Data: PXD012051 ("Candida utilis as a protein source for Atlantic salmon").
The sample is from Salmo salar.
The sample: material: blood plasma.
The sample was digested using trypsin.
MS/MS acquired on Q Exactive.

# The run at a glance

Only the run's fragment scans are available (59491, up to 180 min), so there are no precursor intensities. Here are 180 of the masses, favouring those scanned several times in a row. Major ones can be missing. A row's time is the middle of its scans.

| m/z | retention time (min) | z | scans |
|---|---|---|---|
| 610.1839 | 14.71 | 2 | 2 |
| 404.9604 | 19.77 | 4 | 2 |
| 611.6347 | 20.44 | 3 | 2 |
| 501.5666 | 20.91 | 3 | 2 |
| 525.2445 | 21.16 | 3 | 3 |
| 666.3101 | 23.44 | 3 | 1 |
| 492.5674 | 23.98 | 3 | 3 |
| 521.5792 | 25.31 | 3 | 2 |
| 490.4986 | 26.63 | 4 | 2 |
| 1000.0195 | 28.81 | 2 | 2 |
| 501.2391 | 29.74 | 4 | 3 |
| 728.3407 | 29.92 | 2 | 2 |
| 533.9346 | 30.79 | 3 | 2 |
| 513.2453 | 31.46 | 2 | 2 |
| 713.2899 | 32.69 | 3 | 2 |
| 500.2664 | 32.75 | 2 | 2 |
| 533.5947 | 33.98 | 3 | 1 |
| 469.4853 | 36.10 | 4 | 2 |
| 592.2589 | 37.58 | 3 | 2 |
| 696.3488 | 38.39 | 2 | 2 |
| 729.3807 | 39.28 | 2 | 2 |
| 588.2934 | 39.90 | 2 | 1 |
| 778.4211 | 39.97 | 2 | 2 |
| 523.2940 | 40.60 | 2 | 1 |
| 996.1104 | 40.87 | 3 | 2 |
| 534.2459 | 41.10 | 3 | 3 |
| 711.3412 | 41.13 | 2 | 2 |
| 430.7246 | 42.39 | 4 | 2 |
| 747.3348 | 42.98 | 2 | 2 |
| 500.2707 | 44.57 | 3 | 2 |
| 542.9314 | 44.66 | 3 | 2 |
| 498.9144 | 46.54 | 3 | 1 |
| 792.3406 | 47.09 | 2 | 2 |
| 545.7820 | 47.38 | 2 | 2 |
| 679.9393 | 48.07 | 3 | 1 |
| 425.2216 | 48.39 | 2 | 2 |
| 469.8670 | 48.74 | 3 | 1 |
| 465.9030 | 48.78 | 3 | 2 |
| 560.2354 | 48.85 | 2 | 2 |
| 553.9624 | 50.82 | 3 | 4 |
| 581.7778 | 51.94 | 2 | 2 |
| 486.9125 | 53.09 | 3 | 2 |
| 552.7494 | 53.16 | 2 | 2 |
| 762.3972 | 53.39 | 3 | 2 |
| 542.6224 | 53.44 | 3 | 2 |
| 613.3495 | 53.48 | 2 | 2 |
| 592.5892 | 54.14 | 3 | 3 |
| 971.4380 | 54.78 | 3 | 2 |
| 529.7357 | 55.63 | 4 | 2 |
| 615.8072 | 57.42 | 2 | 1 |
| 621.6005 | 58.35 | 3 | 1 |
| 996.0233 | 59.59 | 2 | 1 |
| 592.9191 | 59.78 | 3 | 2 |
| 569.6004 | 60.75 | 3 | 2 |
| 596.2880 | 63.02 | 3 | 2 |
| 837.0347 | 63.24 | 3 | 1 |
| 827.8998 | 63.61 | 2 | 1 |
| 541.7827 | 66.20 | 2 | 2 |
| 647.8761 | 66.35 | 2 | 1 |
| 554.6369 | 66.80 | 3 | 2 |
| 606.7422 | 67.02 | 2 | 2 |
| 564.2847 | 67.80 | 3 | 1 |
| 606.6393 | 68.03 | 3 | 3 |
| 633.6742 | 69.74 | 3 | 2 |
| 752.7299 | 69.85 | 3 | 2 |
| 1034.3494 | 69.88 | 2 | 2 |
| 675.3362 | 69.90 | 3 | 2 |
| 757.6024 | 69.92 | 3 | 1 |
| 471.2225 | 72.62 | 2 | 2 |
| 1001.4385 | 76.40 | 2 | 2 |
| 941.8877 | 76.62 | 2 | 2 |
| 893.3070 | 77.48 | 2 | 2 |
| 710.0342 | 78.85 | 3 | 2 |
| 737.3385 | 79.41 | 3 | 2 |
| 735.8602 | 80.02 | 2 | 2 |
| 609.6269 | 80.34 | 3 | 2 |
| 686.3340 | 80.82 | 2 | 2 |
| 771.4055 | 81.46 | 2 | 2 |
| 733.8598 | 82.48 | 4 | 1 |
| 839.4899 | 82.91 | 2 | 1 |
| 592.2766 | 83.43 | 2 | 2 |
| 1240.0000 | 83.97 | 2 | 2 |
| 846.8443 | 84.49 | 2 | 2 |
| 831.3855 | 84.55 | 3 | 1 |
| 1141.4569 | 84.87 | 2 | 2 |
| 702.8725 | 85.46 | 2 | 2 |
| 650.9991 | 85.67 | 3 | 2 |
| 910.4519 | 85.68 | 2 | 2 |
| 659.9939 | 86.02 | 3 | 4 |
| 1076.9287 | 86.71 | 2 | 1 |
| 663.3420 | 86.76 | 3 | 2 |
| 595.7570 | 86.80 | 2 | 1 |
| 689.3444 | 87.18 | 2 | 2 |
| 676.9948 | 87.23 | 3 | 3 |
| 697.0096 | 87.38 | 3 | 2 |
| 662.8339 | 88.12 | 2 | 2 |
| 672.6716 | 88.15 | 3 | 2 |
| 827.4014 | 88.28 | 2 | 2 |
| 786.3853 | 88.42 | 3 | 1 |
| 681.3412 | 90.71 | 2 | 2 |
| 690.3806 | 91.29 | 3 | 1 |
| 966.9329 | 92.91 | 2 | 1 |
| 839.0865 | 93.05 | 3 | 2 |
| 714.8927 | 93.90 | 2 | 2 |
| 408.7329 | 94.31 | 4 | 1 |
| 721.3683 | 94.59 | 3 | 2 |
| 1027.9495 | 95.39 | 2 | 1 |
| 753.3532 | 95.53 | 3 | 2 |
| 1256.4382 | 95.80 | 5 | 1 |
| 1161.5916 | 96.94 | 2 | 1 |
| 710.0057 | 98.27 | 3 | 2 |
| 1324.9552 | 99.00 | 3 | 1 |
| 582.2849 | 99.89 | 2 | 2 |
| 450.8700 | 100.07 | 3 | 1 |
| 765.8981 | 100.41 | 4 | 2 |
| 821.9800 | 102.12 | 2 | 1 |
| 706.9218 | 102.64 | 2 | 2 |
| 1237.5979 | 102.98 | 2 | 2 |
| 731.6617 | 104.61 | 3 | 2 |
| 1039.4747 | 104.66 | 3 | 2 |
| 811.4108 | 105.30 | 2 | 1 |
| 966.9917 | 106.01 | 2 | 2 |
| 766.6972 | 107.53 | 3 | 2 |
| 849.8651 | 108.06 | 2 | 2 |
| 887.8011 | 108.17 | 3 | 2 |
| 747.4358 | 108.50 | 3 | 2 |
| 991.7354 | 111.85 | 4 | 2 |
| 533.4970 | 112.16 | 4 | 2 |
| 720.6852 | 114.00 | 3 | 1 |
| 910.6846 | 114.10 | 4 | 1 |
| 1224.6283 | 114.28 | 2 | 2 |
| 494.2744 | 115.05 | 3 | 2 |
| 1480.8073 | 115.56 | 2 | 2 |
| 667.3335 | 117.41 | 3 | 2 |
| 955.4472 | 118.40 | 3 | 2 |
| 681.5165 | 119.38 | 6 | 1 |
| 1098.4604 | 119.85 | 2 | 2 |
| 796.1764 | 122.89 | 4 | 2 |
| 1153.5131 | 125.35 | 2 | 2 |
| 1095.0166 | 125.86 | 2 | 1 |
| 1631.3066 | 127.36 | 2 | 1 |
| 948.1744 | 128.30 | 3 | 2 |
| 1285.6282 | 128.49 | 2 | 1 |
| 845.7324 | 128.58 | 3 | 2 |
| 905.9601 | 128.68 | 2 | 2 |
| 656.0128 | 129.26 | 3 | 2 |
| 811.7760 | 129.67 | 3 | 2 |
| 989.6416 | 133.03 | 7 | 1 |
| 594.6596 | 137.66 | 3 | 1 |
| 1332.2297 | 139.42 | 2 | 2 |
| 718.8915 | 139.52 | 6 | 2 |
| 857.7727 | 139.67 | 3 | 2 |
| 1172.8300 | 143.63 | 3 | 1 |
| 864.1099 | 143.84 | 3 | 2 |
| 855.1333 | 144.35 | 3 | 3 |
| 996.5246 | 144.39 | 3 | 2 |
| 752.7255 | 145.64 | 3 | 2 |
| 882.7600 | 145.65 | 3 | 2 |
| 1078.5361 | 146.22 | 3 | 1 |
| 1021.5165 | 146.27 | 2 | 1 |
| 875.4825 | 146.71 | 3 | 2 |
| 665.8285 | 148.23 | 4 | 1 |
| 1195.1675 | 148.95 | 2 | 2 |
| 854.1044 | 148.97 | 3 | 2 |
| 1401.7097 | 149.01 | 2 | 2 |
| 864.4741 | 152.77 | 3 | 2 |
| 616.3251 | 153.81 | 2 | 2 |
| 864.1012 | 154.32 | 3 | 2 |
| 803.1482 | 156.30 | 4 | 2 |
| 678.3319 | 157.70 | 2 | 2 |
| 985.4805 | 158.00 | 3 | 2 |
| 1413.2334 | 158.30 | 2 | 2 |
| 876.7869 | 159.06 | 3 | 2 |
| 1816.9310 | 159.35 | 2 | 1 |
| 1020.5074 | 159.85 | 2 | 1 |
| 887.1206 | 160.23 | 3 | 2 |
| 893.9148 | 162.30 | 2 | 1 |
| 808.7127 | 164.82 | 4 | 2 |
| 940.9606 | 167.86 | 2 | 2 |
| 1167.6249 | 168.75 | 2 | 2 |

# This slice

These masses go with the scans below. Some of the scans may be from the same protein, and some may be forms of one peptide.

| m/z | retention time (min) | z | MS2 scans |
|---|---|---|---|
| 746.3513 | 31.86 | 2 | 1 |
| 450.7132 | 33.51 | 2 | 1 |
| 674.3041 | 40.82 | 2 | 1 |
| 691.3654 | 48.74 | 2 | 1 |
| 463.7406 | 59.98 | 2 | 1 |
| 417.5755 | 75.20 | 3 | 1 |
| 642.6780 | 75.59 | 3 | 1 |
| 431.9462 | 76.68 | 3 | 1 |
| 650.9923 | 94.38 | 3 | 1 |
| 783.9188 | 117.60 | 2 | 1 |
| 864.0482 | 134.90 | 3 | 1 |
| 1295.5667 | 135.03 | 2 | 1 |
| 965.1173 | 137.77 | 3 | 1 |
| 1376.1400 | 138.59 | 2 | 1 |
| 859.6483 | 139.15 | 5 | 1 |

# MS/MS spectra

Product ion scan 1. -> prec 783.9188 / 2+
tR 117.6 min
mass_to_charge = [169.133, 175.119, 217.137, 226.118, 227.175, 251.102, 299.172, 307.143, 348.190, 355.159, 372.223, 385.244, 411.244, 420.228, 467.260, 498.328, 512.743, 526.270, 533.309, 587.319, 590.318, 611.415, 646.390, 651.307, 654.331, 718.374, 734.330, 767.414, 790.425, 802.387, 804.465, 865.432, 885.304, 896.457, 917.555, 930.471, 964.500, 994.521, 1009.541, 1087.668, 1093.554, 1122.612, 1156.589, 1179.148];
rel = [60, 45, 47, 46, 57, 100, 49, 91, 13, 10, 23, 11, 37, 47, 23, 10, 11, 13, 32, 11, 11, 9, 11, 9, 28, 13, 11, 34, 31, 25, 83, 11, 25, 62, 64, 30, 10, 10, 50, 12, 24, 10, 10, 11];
Ions assigned: 307.143 is y2 +C(+57.02)K, 420.228 is y3 +I, 533.309 is y4 +L, 646.390 is y5 +L, 804.465 is y7 +GT, 917.555 is y8 +I, 1087.668 is y10 +GL, 802.387 is b8-H2O, 251.102 is a2, 385.244 is internal LIGT
Plausible peptides:
  DYNSGLIGTLLIC(+57.02)K - 90%
Protein: ferroxidase (f5, A0A1S3NXF1)

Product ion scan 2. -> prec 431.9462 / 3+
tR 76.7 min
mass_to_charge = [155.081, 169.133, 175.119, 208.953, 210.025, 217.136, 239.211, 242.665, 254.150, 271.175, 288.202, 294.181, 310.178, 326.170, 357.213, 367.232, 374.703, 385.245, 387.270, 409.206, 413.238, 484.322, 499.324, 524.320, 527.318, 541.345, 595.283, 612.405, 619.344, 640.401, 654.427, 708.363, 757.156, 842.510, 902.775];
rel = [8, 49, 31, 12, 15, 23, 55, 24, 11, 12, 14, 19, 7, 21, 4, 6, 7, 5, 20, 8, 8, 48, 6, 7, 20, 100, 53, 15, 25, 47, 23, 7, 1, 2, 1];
Ions assigned: 175.119 is y1 +R, 288.202 is y2 +I, 387.270 is y3 +V, 484.322 is y4 +P, 242.665 is y4 2+, 541.345 is y5 +G, 271.175 is y5 2+, 654.427 is y6 +I, 357.213 is b3 +KVE, 527.318 is b5 +LG, 640.401 is b6 +I, 524.320 is y5-NH3, 499.324 is a5, 612.405 is a6, 155.081 is internal GP, 254.150 is internal GPV, 367.232 is internal IGPV, 413.238 is internal ELGI
Plausible peptides:
  KVELGIIGPVIR - 99%
Protein: ferroxidase (f5, A0A1S3NXF1)

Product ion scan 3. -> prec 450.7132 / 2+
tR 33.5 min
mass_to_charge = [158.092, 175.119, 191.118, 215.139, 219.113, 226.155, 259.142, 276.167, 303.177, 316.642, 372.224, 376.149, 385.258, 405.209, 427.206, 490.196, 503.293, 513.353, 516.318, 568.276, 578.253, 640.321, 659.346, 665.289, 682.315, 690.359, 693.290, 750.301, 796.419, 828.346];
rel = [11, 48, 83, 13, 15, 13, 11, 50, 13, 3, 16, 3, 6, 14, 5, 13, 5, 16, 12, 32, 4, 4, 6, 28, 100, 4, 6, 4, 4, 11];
Ions assigned: 175.119 is y1 +R, 276.167 is y2 +T, 405.209 is y3 +E, 568.276 is y4 +Y, 682.315 is y5 +N, 219.113 is b2 +AF, 158.092 is y1-NH3, 259.142 is y2-NH3, 665.289 is y5-NH3, 191.118 is a2
Plausible peptides:
  AFNYETR - 99%
Protein: Hepatocyte growth factor-like protein isoform X1 (LOC106566001, A0A1S3LE48)

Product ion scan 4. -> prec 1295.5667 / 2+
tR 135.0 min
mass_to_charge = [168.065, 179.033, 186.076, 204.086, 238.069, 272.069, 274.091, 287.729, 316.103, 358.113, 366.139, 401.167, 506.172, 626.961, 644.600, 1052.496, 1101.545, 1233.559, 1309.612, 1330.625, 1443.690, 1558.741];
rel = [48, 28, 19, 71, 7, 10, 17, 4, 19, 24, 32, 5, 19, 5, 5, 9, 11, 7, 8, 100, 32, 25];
Ions assigned: 1233.559 is y11, 1330.625 is y12 +P, 1443.690 is y13 +L, 1558.741 is y14 +D, 272.069 is b2-NH3, 506.172 is b4-NH3
Plausible peptides:
  QC(+57.02)FSSC(+57.02)YVDLPGYSAMMGTLFR - 60%
  other - 40%
Protein: Hepatocyte growth factor-like protein isoform X1 (LOC106566001, A0A1S3LE48), if the peptide is right

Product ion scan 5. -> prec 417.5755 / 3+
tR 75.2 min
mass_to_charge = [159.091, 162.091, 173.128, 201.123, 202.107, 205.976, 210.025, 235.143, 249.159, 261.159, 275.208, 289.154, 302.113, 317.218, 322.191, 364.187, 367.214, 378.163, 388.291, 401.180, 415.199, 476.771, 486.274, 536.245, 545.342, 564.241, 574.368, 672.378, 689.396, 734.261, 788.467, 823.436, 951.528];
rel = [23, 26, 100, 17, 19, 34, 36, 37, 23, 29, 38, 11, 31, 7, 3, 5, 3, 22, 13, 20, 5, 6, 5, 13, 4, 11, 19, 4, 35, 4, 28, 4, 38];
Ions assigned: 275.208 is y2 +KK, 388.291 is y3 +I, 574.368 is y4 +W, 689.396 is y5 +D, 788.467 is y6 +V, 951.528 is y7 +Y, 364.187 is internal SIY, 378.163 is internal YVD, 401.180 is internal VDW, 415.199 is internal DWI, 564.241 is internal YVDW, 159.091 is imm(W)
Plausible peptides:
  VSIYVDWIKK - 99%
Protein: a variant or close relative of Hepatocyte growth factor-like protein isoform X1 (LOC106566001, A0A1S3LE48)

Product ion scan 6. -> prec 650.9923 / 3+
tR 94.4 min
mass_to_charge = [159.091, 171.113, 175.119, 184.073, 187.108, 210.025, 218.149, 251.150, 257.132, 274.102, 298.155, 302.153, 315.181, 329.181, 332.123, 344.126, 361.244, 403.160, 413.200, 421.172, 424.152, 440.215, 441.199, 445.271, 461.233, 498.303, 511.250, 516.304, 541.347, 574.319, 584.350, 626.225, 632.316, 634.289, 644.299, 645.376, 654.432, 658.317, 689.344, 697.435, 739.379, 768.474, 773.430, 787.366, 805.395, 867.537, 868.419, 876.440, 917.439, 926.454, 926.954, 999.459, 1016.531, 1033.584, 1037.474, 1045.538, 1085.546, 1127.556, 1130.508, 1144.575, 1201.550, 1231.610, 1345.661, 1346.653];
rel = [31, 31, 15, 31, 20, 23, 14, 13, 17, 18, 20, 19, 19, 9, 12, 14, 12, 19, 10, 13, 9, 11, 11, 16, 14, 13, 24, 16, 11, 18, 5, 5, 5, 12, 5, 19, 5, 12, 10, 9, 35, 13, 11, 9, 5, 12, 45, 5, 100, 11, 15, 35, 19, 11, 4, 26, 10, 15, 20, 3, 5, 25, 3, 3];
Ions assigned: 218.149 is y2 +AK, 461.233 is y4 +NE, 574.319 is y5 +I, 689.344 is y6 +D, 917.439 is y8 +PM, 1045.538 is y9 +K, 1231.610 is y10 +W, 926.454 is y16 2+, 187.108 is b2 +VS, 329.181 is y3-H2O, 1016.531 is b9-H2O, 274.102 is internal SAD, 344.126 is internal PMD, 421.172 is internal SADF, 159.091 is imm(W), 926.954 is y16 2+ 13C
Plausible peptides:
  VSADFSIWKPMDINEAK - 99%
Protein: ferroxidase (f5, A0A1S3NXF1)
Probable co-eluting peptide: VAMMEYMAQVK, charge 2, m/z 650.81; its peaks: 171.113 is b2, 302.153 is b3, 739.379 is y6, 868.419 is y7, 999.459 is y8, 1130.508 is y9

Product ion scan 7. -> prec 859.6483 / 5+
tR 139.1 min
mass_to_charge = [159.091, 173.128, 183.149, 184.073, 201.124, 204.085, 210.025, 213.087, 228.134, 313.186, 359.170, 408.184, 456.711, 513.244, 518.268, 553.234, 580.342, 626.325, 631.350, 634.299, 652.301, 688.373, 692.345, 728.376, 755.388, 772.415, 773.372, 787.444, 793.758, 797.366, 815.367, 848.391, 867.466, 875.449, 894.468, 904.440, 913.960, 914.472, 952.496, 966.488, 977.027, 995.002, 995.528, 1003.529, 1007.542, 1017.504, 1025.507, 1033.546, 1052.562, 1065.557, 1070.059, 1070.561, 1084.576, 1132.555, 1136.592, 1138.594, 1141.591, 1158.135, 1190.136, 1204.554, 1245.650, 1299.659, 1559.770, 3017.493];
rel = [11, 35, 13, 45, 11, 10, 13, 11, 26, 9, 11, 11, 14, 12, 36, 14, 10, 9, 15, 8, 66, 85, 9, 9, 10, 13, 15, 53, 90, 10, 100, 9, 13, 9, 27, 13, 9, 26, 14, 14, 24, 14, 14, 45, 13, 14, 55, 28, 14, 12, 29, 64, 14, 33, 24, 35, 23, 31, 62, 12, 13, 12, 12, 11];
Ions assigned: 518.268 is y4, 631.350 is y5 +L, 688.373 is y6 +G, 787.444 is y7 +V, 1003.529 is y9 +SE, 1132.555 is y10 +E, 1245.650 is y11 +L, 1559.770 is y13 +WQ, 913.960 is y16 2+ +PGL, 1070.059 is y19 2+ +PSK, 1052.562 is y29 3+, 553.234 is b5, 652.301 is b6 +V, 815.367 is b7 +Y, 408.184 is b7 2+, 456.711 is b8 2+ +P, 1025.507 is b9 +L, 1138.594 is b10 +L, 634.299 is b6-H2O, 797.366 is b7-H2O, 173.128 is internal LS-CO, 201.124 is internal LS, 313.186 is internal PSK, 359.170 is internal PGGF, 580.342 is internal PSKPGL, 159.091 is imm(W), 1070.561 is y19 2+ 13C
Plausible peptides:
  DHTQAVYPLLPGGFATLEMLPSKPGLWQLESEVGLSQQR as its M+1 isotope - 90%
Protein: ferroxidase (f5, A0A1S3NXF1)

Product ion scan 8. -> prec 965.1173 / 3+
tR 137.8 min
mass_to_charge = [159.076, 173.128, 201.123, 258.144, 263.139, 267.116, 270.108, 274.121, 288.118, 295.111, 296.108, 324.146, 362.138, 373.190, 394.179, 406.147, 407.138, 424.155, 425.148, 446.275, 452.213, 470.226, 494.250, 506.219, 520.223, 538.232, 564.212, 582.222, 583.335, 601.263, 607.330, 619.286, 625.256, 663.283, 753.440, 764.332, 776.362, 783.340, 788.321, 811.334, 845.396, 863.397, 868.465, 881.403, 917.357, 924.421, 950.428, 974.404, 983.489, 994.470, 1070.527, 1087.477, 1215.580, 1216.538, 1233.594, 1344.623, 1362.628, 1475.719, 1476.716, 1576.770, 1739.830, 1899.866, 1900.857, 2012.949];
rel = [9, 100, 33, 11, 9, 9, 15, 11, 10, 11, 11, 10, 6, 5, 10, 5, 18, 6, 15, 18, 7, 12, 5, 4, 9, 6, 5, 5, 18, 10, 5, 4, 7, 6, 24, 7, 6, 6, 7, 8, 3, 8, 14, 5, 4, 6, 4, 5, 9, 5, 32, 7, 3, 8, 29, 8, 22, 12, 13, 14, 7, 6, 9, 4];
Ions assigned: 446.275 is y3 +WIK, 583.335 is y4 +H, 753.440 is y6 +GL, 868.465 is y7 +D, 983.489 is y8 +D, 1070.527 is y9 +S, 1233.594 is y10 +Y, 1362.628 is y11 +E, 1475.719 is y12 +L, 1576.770 is y13 +T, 1739.830 is y14 +Y, 1899.866 is y15 +C(+57.02), 950.428 is y15 2+, 2012.949 is y16 +I, 201.123 is b2 +SL, 258.144 is b3 +G, 881.403 is b8, 1215.580 is y10-H2O, 1344.623 is y11-H2O, 470.226 is b5-H2O, 601.263 is b6-H2O, 764.332 is b7-H2O, 863.397 is b8-H2O, 173.128 is a2, 159.076 is internal GT, 263.139 is internal YV, 267.116 is internal MY-CO, 270.108 is internal GTE-H2O, 274.121 is internal IC(+57.02), 288.118 is internal GTE, 295.111 is internal MY, 324.146 is internal HW, 362.138 is internal TEM, 373.190 is internal VIC(+57.02), 394.179 is internal MYV, 407.138 is internal C(+57.02)YT-H2O, 424.155 is internal EMY, 425.148 is internal C(+57.02)YT, 494.250 is internal GLHW, 538.232 is internal IC(+57.02)YT, 1476.716 is y12 13C, 1900.857 is y15 13C
Plausible peptides:
  SLGTEMYVIC(+57.02)YTLEYSDDGLHWIK - 99%
Protein: ferroxidase (f5, A0A1S3NXF1)

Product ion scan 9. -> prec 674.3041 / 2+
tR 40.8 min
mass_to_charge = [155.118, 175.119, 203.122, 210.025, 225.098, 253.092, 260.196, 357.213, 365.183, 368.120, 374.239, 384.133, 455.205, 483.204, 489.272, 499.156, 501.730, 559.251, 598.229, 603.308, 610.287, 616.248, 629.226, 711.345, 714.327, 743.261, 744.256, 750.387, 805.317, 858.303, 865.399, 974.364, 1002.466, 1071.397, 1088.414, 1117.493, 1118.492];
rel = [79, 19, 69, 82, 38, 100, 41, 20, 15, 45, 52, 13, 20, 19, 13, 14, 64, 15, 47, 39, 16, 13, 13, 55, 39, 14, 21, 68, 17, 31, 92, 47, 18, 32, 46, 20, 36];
Ions assigned: 260.196 is y2 +LK, 374.239 is y3 +N, 489.272 is y4 +D, 603.308 is y5 +N, 750.387 is y6 +F, 865.399 is y7 +D, 1002.466 is y8 +H, 501.730 is y8 2+, 1117.493 is y9 +D, 559.251 is y9 2+, 483.204 is b4, 598.229 is b5 +D, 974.364 is b8 +FND, 1088.414 is b9 +N, 357.213 is y3-NH3, 616.248 is y10-NH3 2+, 1071.397 is b9-NH3, 203.122 is a2, 455.205 is a4, 225.098 is internal DH-CO, 253.092 is internal DH, 368.120 is internal DHD, 384.133 is internal MDH
Plausible peptides:
  VMDHDFNDNLK - 99%
Protein: ferroxidase (f5, A0A1S3NXF1)

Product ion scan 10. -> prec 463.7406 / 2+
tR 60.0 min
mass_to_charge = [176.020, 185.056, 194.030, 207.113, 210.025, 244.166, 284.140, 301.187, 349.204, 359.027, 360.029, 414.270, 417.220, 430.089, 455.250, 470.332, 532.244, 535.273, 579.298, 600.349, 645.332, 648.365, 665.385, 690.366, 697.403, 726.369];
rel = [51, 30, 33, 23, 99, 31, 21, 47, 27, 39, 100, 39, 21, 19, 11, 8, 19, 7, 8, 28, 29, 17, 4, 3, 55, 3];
Ions assigned: 244.166 is y2 +PK, 301.187 is y3 +G, 414.270 is y4 +L, 600.349 is y5 +W, 697.403 is y6 +P, 349.204 is y6 2+
Plausible peptides:
  DNPWLGPK - 99%
Protein: Insulin-like growth factor-binding protein 2-A (LOC123723654, A0ABM3D4X9)

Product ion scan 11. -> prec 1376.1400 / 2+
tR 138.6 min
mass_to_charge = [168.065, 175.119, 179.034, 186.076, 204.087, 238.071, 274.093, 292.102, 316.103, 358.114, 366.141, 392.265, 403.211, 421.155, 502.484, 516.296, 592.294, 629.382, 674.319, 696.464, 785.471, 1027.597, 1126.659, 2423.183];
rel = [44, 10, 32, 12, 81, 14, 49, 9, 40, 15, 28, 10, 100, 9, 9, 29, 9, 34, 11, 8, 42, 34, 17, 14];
Ions assigned: 175.119 is y1 +R, 403.211 is y3 +PM, 516.296 is y4 +I, 629.382 is y5 +I, 785.471 is y7 +GV, 1027.597 is y9 +LE, 1126.659 is y10 +V, 674.319 is b7
Plausible peptides:
  DYGGPLAC(+57.02)QNSDC(+57.02)WVLEGVIIPMR as its M+1 isotope - 85%
  other - 15%
Protein: Hepatocyte growth factor-like protein isoform X1 (LOC106566001, A0A1S3LE48)

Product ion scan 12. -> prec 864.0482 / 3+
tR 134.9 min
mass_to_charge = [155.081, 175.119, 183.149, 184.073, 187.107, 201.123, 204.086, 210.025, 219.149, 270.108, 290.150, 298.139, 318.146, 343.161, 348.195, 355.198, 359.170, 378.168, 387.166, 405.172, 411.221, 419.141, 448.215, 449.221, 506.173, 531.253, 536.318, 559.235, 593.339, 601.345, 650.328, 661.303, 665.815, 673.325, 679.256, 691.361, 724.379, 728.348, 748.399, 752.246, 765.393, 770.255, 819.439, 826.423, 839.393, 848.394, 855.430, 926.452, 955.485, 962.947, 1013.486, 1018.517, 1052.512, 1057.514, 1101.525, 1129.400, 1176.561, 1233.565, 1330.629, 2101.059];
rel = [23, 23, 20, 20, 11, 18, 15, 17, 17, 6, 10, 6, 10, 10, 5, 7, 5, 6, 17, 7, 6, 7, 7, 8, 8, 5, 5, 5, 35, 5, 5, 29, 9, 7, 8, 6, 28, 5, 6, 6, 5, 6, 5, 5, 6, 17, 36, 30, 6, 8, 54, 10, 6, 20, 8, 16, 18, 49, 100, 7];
Ions assigned: 175.119 is y1 +R, 536.318 is y4 +TLF, 593.339 is y5 +G, 724.379 is y6 +M, 855.430 is y7 +M, 926.452 is y8 +A, 1013.486 is y9 +S, 1176.561 is y10 +Y, 1233.565 is y11 +G, 1330.629 is y12 +P, 665.815 is y12 2+, 770.255 is b6, 419.141 is b3-NH3, 506.173 is b4-NH3, 752.246 is b6-H2O, 1129.400 is b9-H2O, 155.081 is internal PG, 318.146 is internal PGY, 378.168 is internal YVD
Plausible peptides:
  QC(+57.02)FSSC(+57.02)YVDLPGYSAMMGTLFR - 99%
Protein: Hepatocyte growth factor-like protein isoform X1 (LOC106566001, A0A1S3LE48)

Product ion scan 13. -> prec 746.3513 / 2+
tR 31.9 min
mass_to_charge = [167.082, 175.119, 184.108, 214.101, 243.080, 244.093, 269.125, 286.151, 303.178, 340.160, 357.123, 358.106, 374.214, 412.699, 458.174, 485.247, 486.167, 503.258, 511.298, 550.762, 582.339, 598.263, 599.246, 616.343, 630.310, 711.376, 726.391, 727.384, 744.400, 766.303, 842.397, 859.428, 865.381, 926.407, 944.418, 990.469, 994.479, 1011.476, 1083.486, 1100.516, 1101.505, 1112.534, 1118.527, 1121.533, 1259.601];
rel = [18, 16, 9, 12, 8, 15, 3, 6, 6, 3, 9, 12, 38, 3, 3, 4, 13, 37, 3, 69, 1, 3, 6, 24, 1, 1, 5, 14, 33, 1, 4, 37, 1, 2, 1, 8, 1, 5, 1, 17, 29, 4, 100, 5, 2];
Ions assigned: 511.298 is y4, 582.339 is y5 +A, 711.376 is y6 +E, 1011.476 is y9 +GNE, 1112.534 is y10 +T, 1259.601 is y11 +F, 630.310 is y11 2+
Plausible peptides:
  MTFTGNEEAHQVK - 90%
Protein: ferroxidase (f5, A0A1S3NXF1)

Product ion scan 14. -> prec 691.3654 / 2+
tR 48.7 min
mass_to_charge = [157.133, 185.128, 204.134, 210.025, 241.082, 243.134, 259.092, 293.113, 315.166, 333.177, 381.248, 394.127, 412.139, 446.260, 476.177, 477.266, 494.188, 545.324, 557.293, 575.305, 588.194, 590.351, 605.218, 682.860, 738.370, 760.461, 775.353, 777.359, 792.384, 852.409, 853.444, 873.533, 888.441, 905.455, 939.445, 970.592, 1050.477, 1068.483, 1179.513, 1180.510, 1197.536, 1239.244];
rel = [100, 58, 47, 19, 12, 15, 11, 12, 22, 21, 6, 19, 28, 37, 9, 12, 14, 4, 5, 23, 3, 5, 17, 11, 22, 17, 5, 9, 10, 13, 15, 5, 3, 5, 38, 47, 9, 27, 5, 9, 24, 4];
Ions assigned: 477.266 is y5, 590.351 is y6 +I, 760.461 is y8 +GL, 873.533 is y9 +L, 970.592 is y10 +P, 412.139 is b3 +C(+57.02)NH, 792.384 is b7, 905.455 is b8 +I, 545.324 is y11-H2O 2+, 394.127 is b3-H2O, 775.353 is b7-NH3, 888.441 is b8-NH3, 682.860 is parent-NH3 2+, 381.248 is internal PLGL
Plausible peptides:
  C(+57.02)NHPLGLISGSVK - 90%
Protein: ferroxidase (f5, A0A1S3NXF1)

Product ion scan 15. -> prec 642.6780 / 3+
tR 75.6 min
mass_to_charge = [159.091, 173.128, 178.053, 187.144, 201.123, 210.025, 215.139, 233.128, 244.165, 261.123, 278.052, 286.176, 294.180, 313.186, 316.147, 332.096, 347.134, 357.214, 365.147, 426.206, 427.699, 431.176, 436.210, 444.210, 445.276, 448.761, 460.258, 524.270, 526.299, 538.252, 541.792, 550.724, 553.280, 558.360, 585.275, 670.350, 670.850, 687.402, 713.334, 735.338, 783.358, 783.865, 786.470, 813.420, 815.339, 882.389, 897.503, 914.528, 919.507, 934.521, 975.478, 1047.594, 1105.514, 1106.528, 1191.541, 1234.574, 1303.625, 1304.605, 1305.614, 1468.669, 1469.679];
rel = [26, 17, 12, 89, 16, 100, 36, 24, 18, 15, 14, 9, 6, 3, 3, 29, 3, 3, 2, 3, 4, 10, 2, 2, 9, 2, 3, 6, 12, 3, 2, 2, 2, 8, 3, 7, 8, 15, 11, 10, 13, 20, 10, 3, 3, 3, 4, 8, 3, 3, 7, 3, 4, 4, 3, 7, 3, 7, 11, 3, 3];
Ions assigned: 445.276 is y4, 558.360 is y5 +L, 687.402 is y6 +E, 786.470 is y7 +V, 914.528 is y8 +Q, 585.275 is b5, 713.334 is b6 +Q, 357.214 is y3-NH3, 897.503 is y8-NH3, 448.761 is y8-H2O 2+, 882.389 is b7-NH3, 159.091 is imm(W)
Plausible peptides:
  NNNKNQWLQVELAQVK - 90%
Protein: ferroxidase (f5, A0A1S3NXF1)

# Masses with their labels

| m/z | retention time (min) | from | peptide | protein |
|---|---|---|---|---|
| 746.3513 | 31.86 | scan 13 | MTFTGNEEAHQVK | ferroxidase (A0A1S3NXF1) |
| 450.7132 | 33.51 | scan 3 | AFNYETR | Hepatocyte growth factor-like protein isoform X1 (A0A1S3LE48) |
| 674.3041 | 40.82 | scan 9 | VMDHDFNDNLK | ferroxidase (A0A1S3NXF1) |
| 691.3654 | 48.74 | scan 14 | C(+57.02)NHPLGLISGSVK | ferroxidase (A0A1S3NXF1) |
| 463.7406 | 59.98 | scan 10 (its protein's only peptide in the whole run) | DNPWLGPK | Insulin-like growth factor-binding protein 2-A (A0ABM3D4X9) (rests on one peptide) |
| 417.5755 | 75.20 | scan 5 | VSIYVDWIKK | a variant or close relative of Hepatocyte growth factor-like protein isoform X1 (A0A1S3LE48) |
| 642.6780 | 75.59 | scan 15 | NNNKNQWLQVELAQVK | ferroxidase (A0A1S3NXF1) |
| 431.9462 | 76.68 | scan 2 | KVELGIIGPVIR | ferroxidase (A0A1S3NXF1) |
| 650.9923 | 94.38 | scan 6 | VSADFSIWKPMDINEAK | ferroxidase (A0A1S3NXF1) |
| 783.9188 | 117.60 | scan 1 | DYNSGLIGTLLIC(+57.02)K | ferroxidase (A0A1S3NXF1) |
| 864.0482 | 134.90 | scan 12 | QC(+57.02)FSSC(+57.02)YVDLPGYSAMMGTLFR | Hepatocyte growth factor-like protein isoform X1 (A0A1S3LE48) |
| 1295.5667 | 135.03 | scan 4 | QC(+57.02)FSSC(+57.02)YVDLPGYSAMMGTLFR (uncertain) | Hepatocyte growth factor-like protein isoform X1 (A0A1S3LE48), if the peptide is right |
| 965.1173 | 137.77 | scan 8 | SLGTEMYVIC(+57.02)YTLEYSDDGLHWIK | ferroxidase (A0A1S3NXF1) |
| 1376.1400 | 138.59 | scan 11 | DYGGPLAC(+57.02)QNSDC(+57.02)WVLEGVIIPMR as its M+1 isotope | Hepatocyte growth factor-like protein isoform X1 (A0A1S3LE48) |
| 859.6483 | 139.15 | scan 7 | DHTQAVYPLLPGGFATLEMLPSKPGLWQLESEVGLSQQR as its M+1 isotope | ferroxidase (A0A1S3NXF1) |

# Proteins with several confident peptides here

- Scans 1, 2, 6, 7, 8, 9, 13, 14 and 15: 9 peptides of ferroxidase (f5, A0A1S3NXF1). These scans cover residues 218-231, 460-471, 748-764, 1620-1630, 1682-1720, 1733-1745, 1836-1848, 1936-1951 and 1963-1986 of its 2044 residues.
- Scans 3, 5, 11 and 12: 4 peptides of Hepatocyte growth factor-like protein isoform X1 (LOC106566001, A0A1S3LE48) or of its close relatives. Scan 4 may belong here too.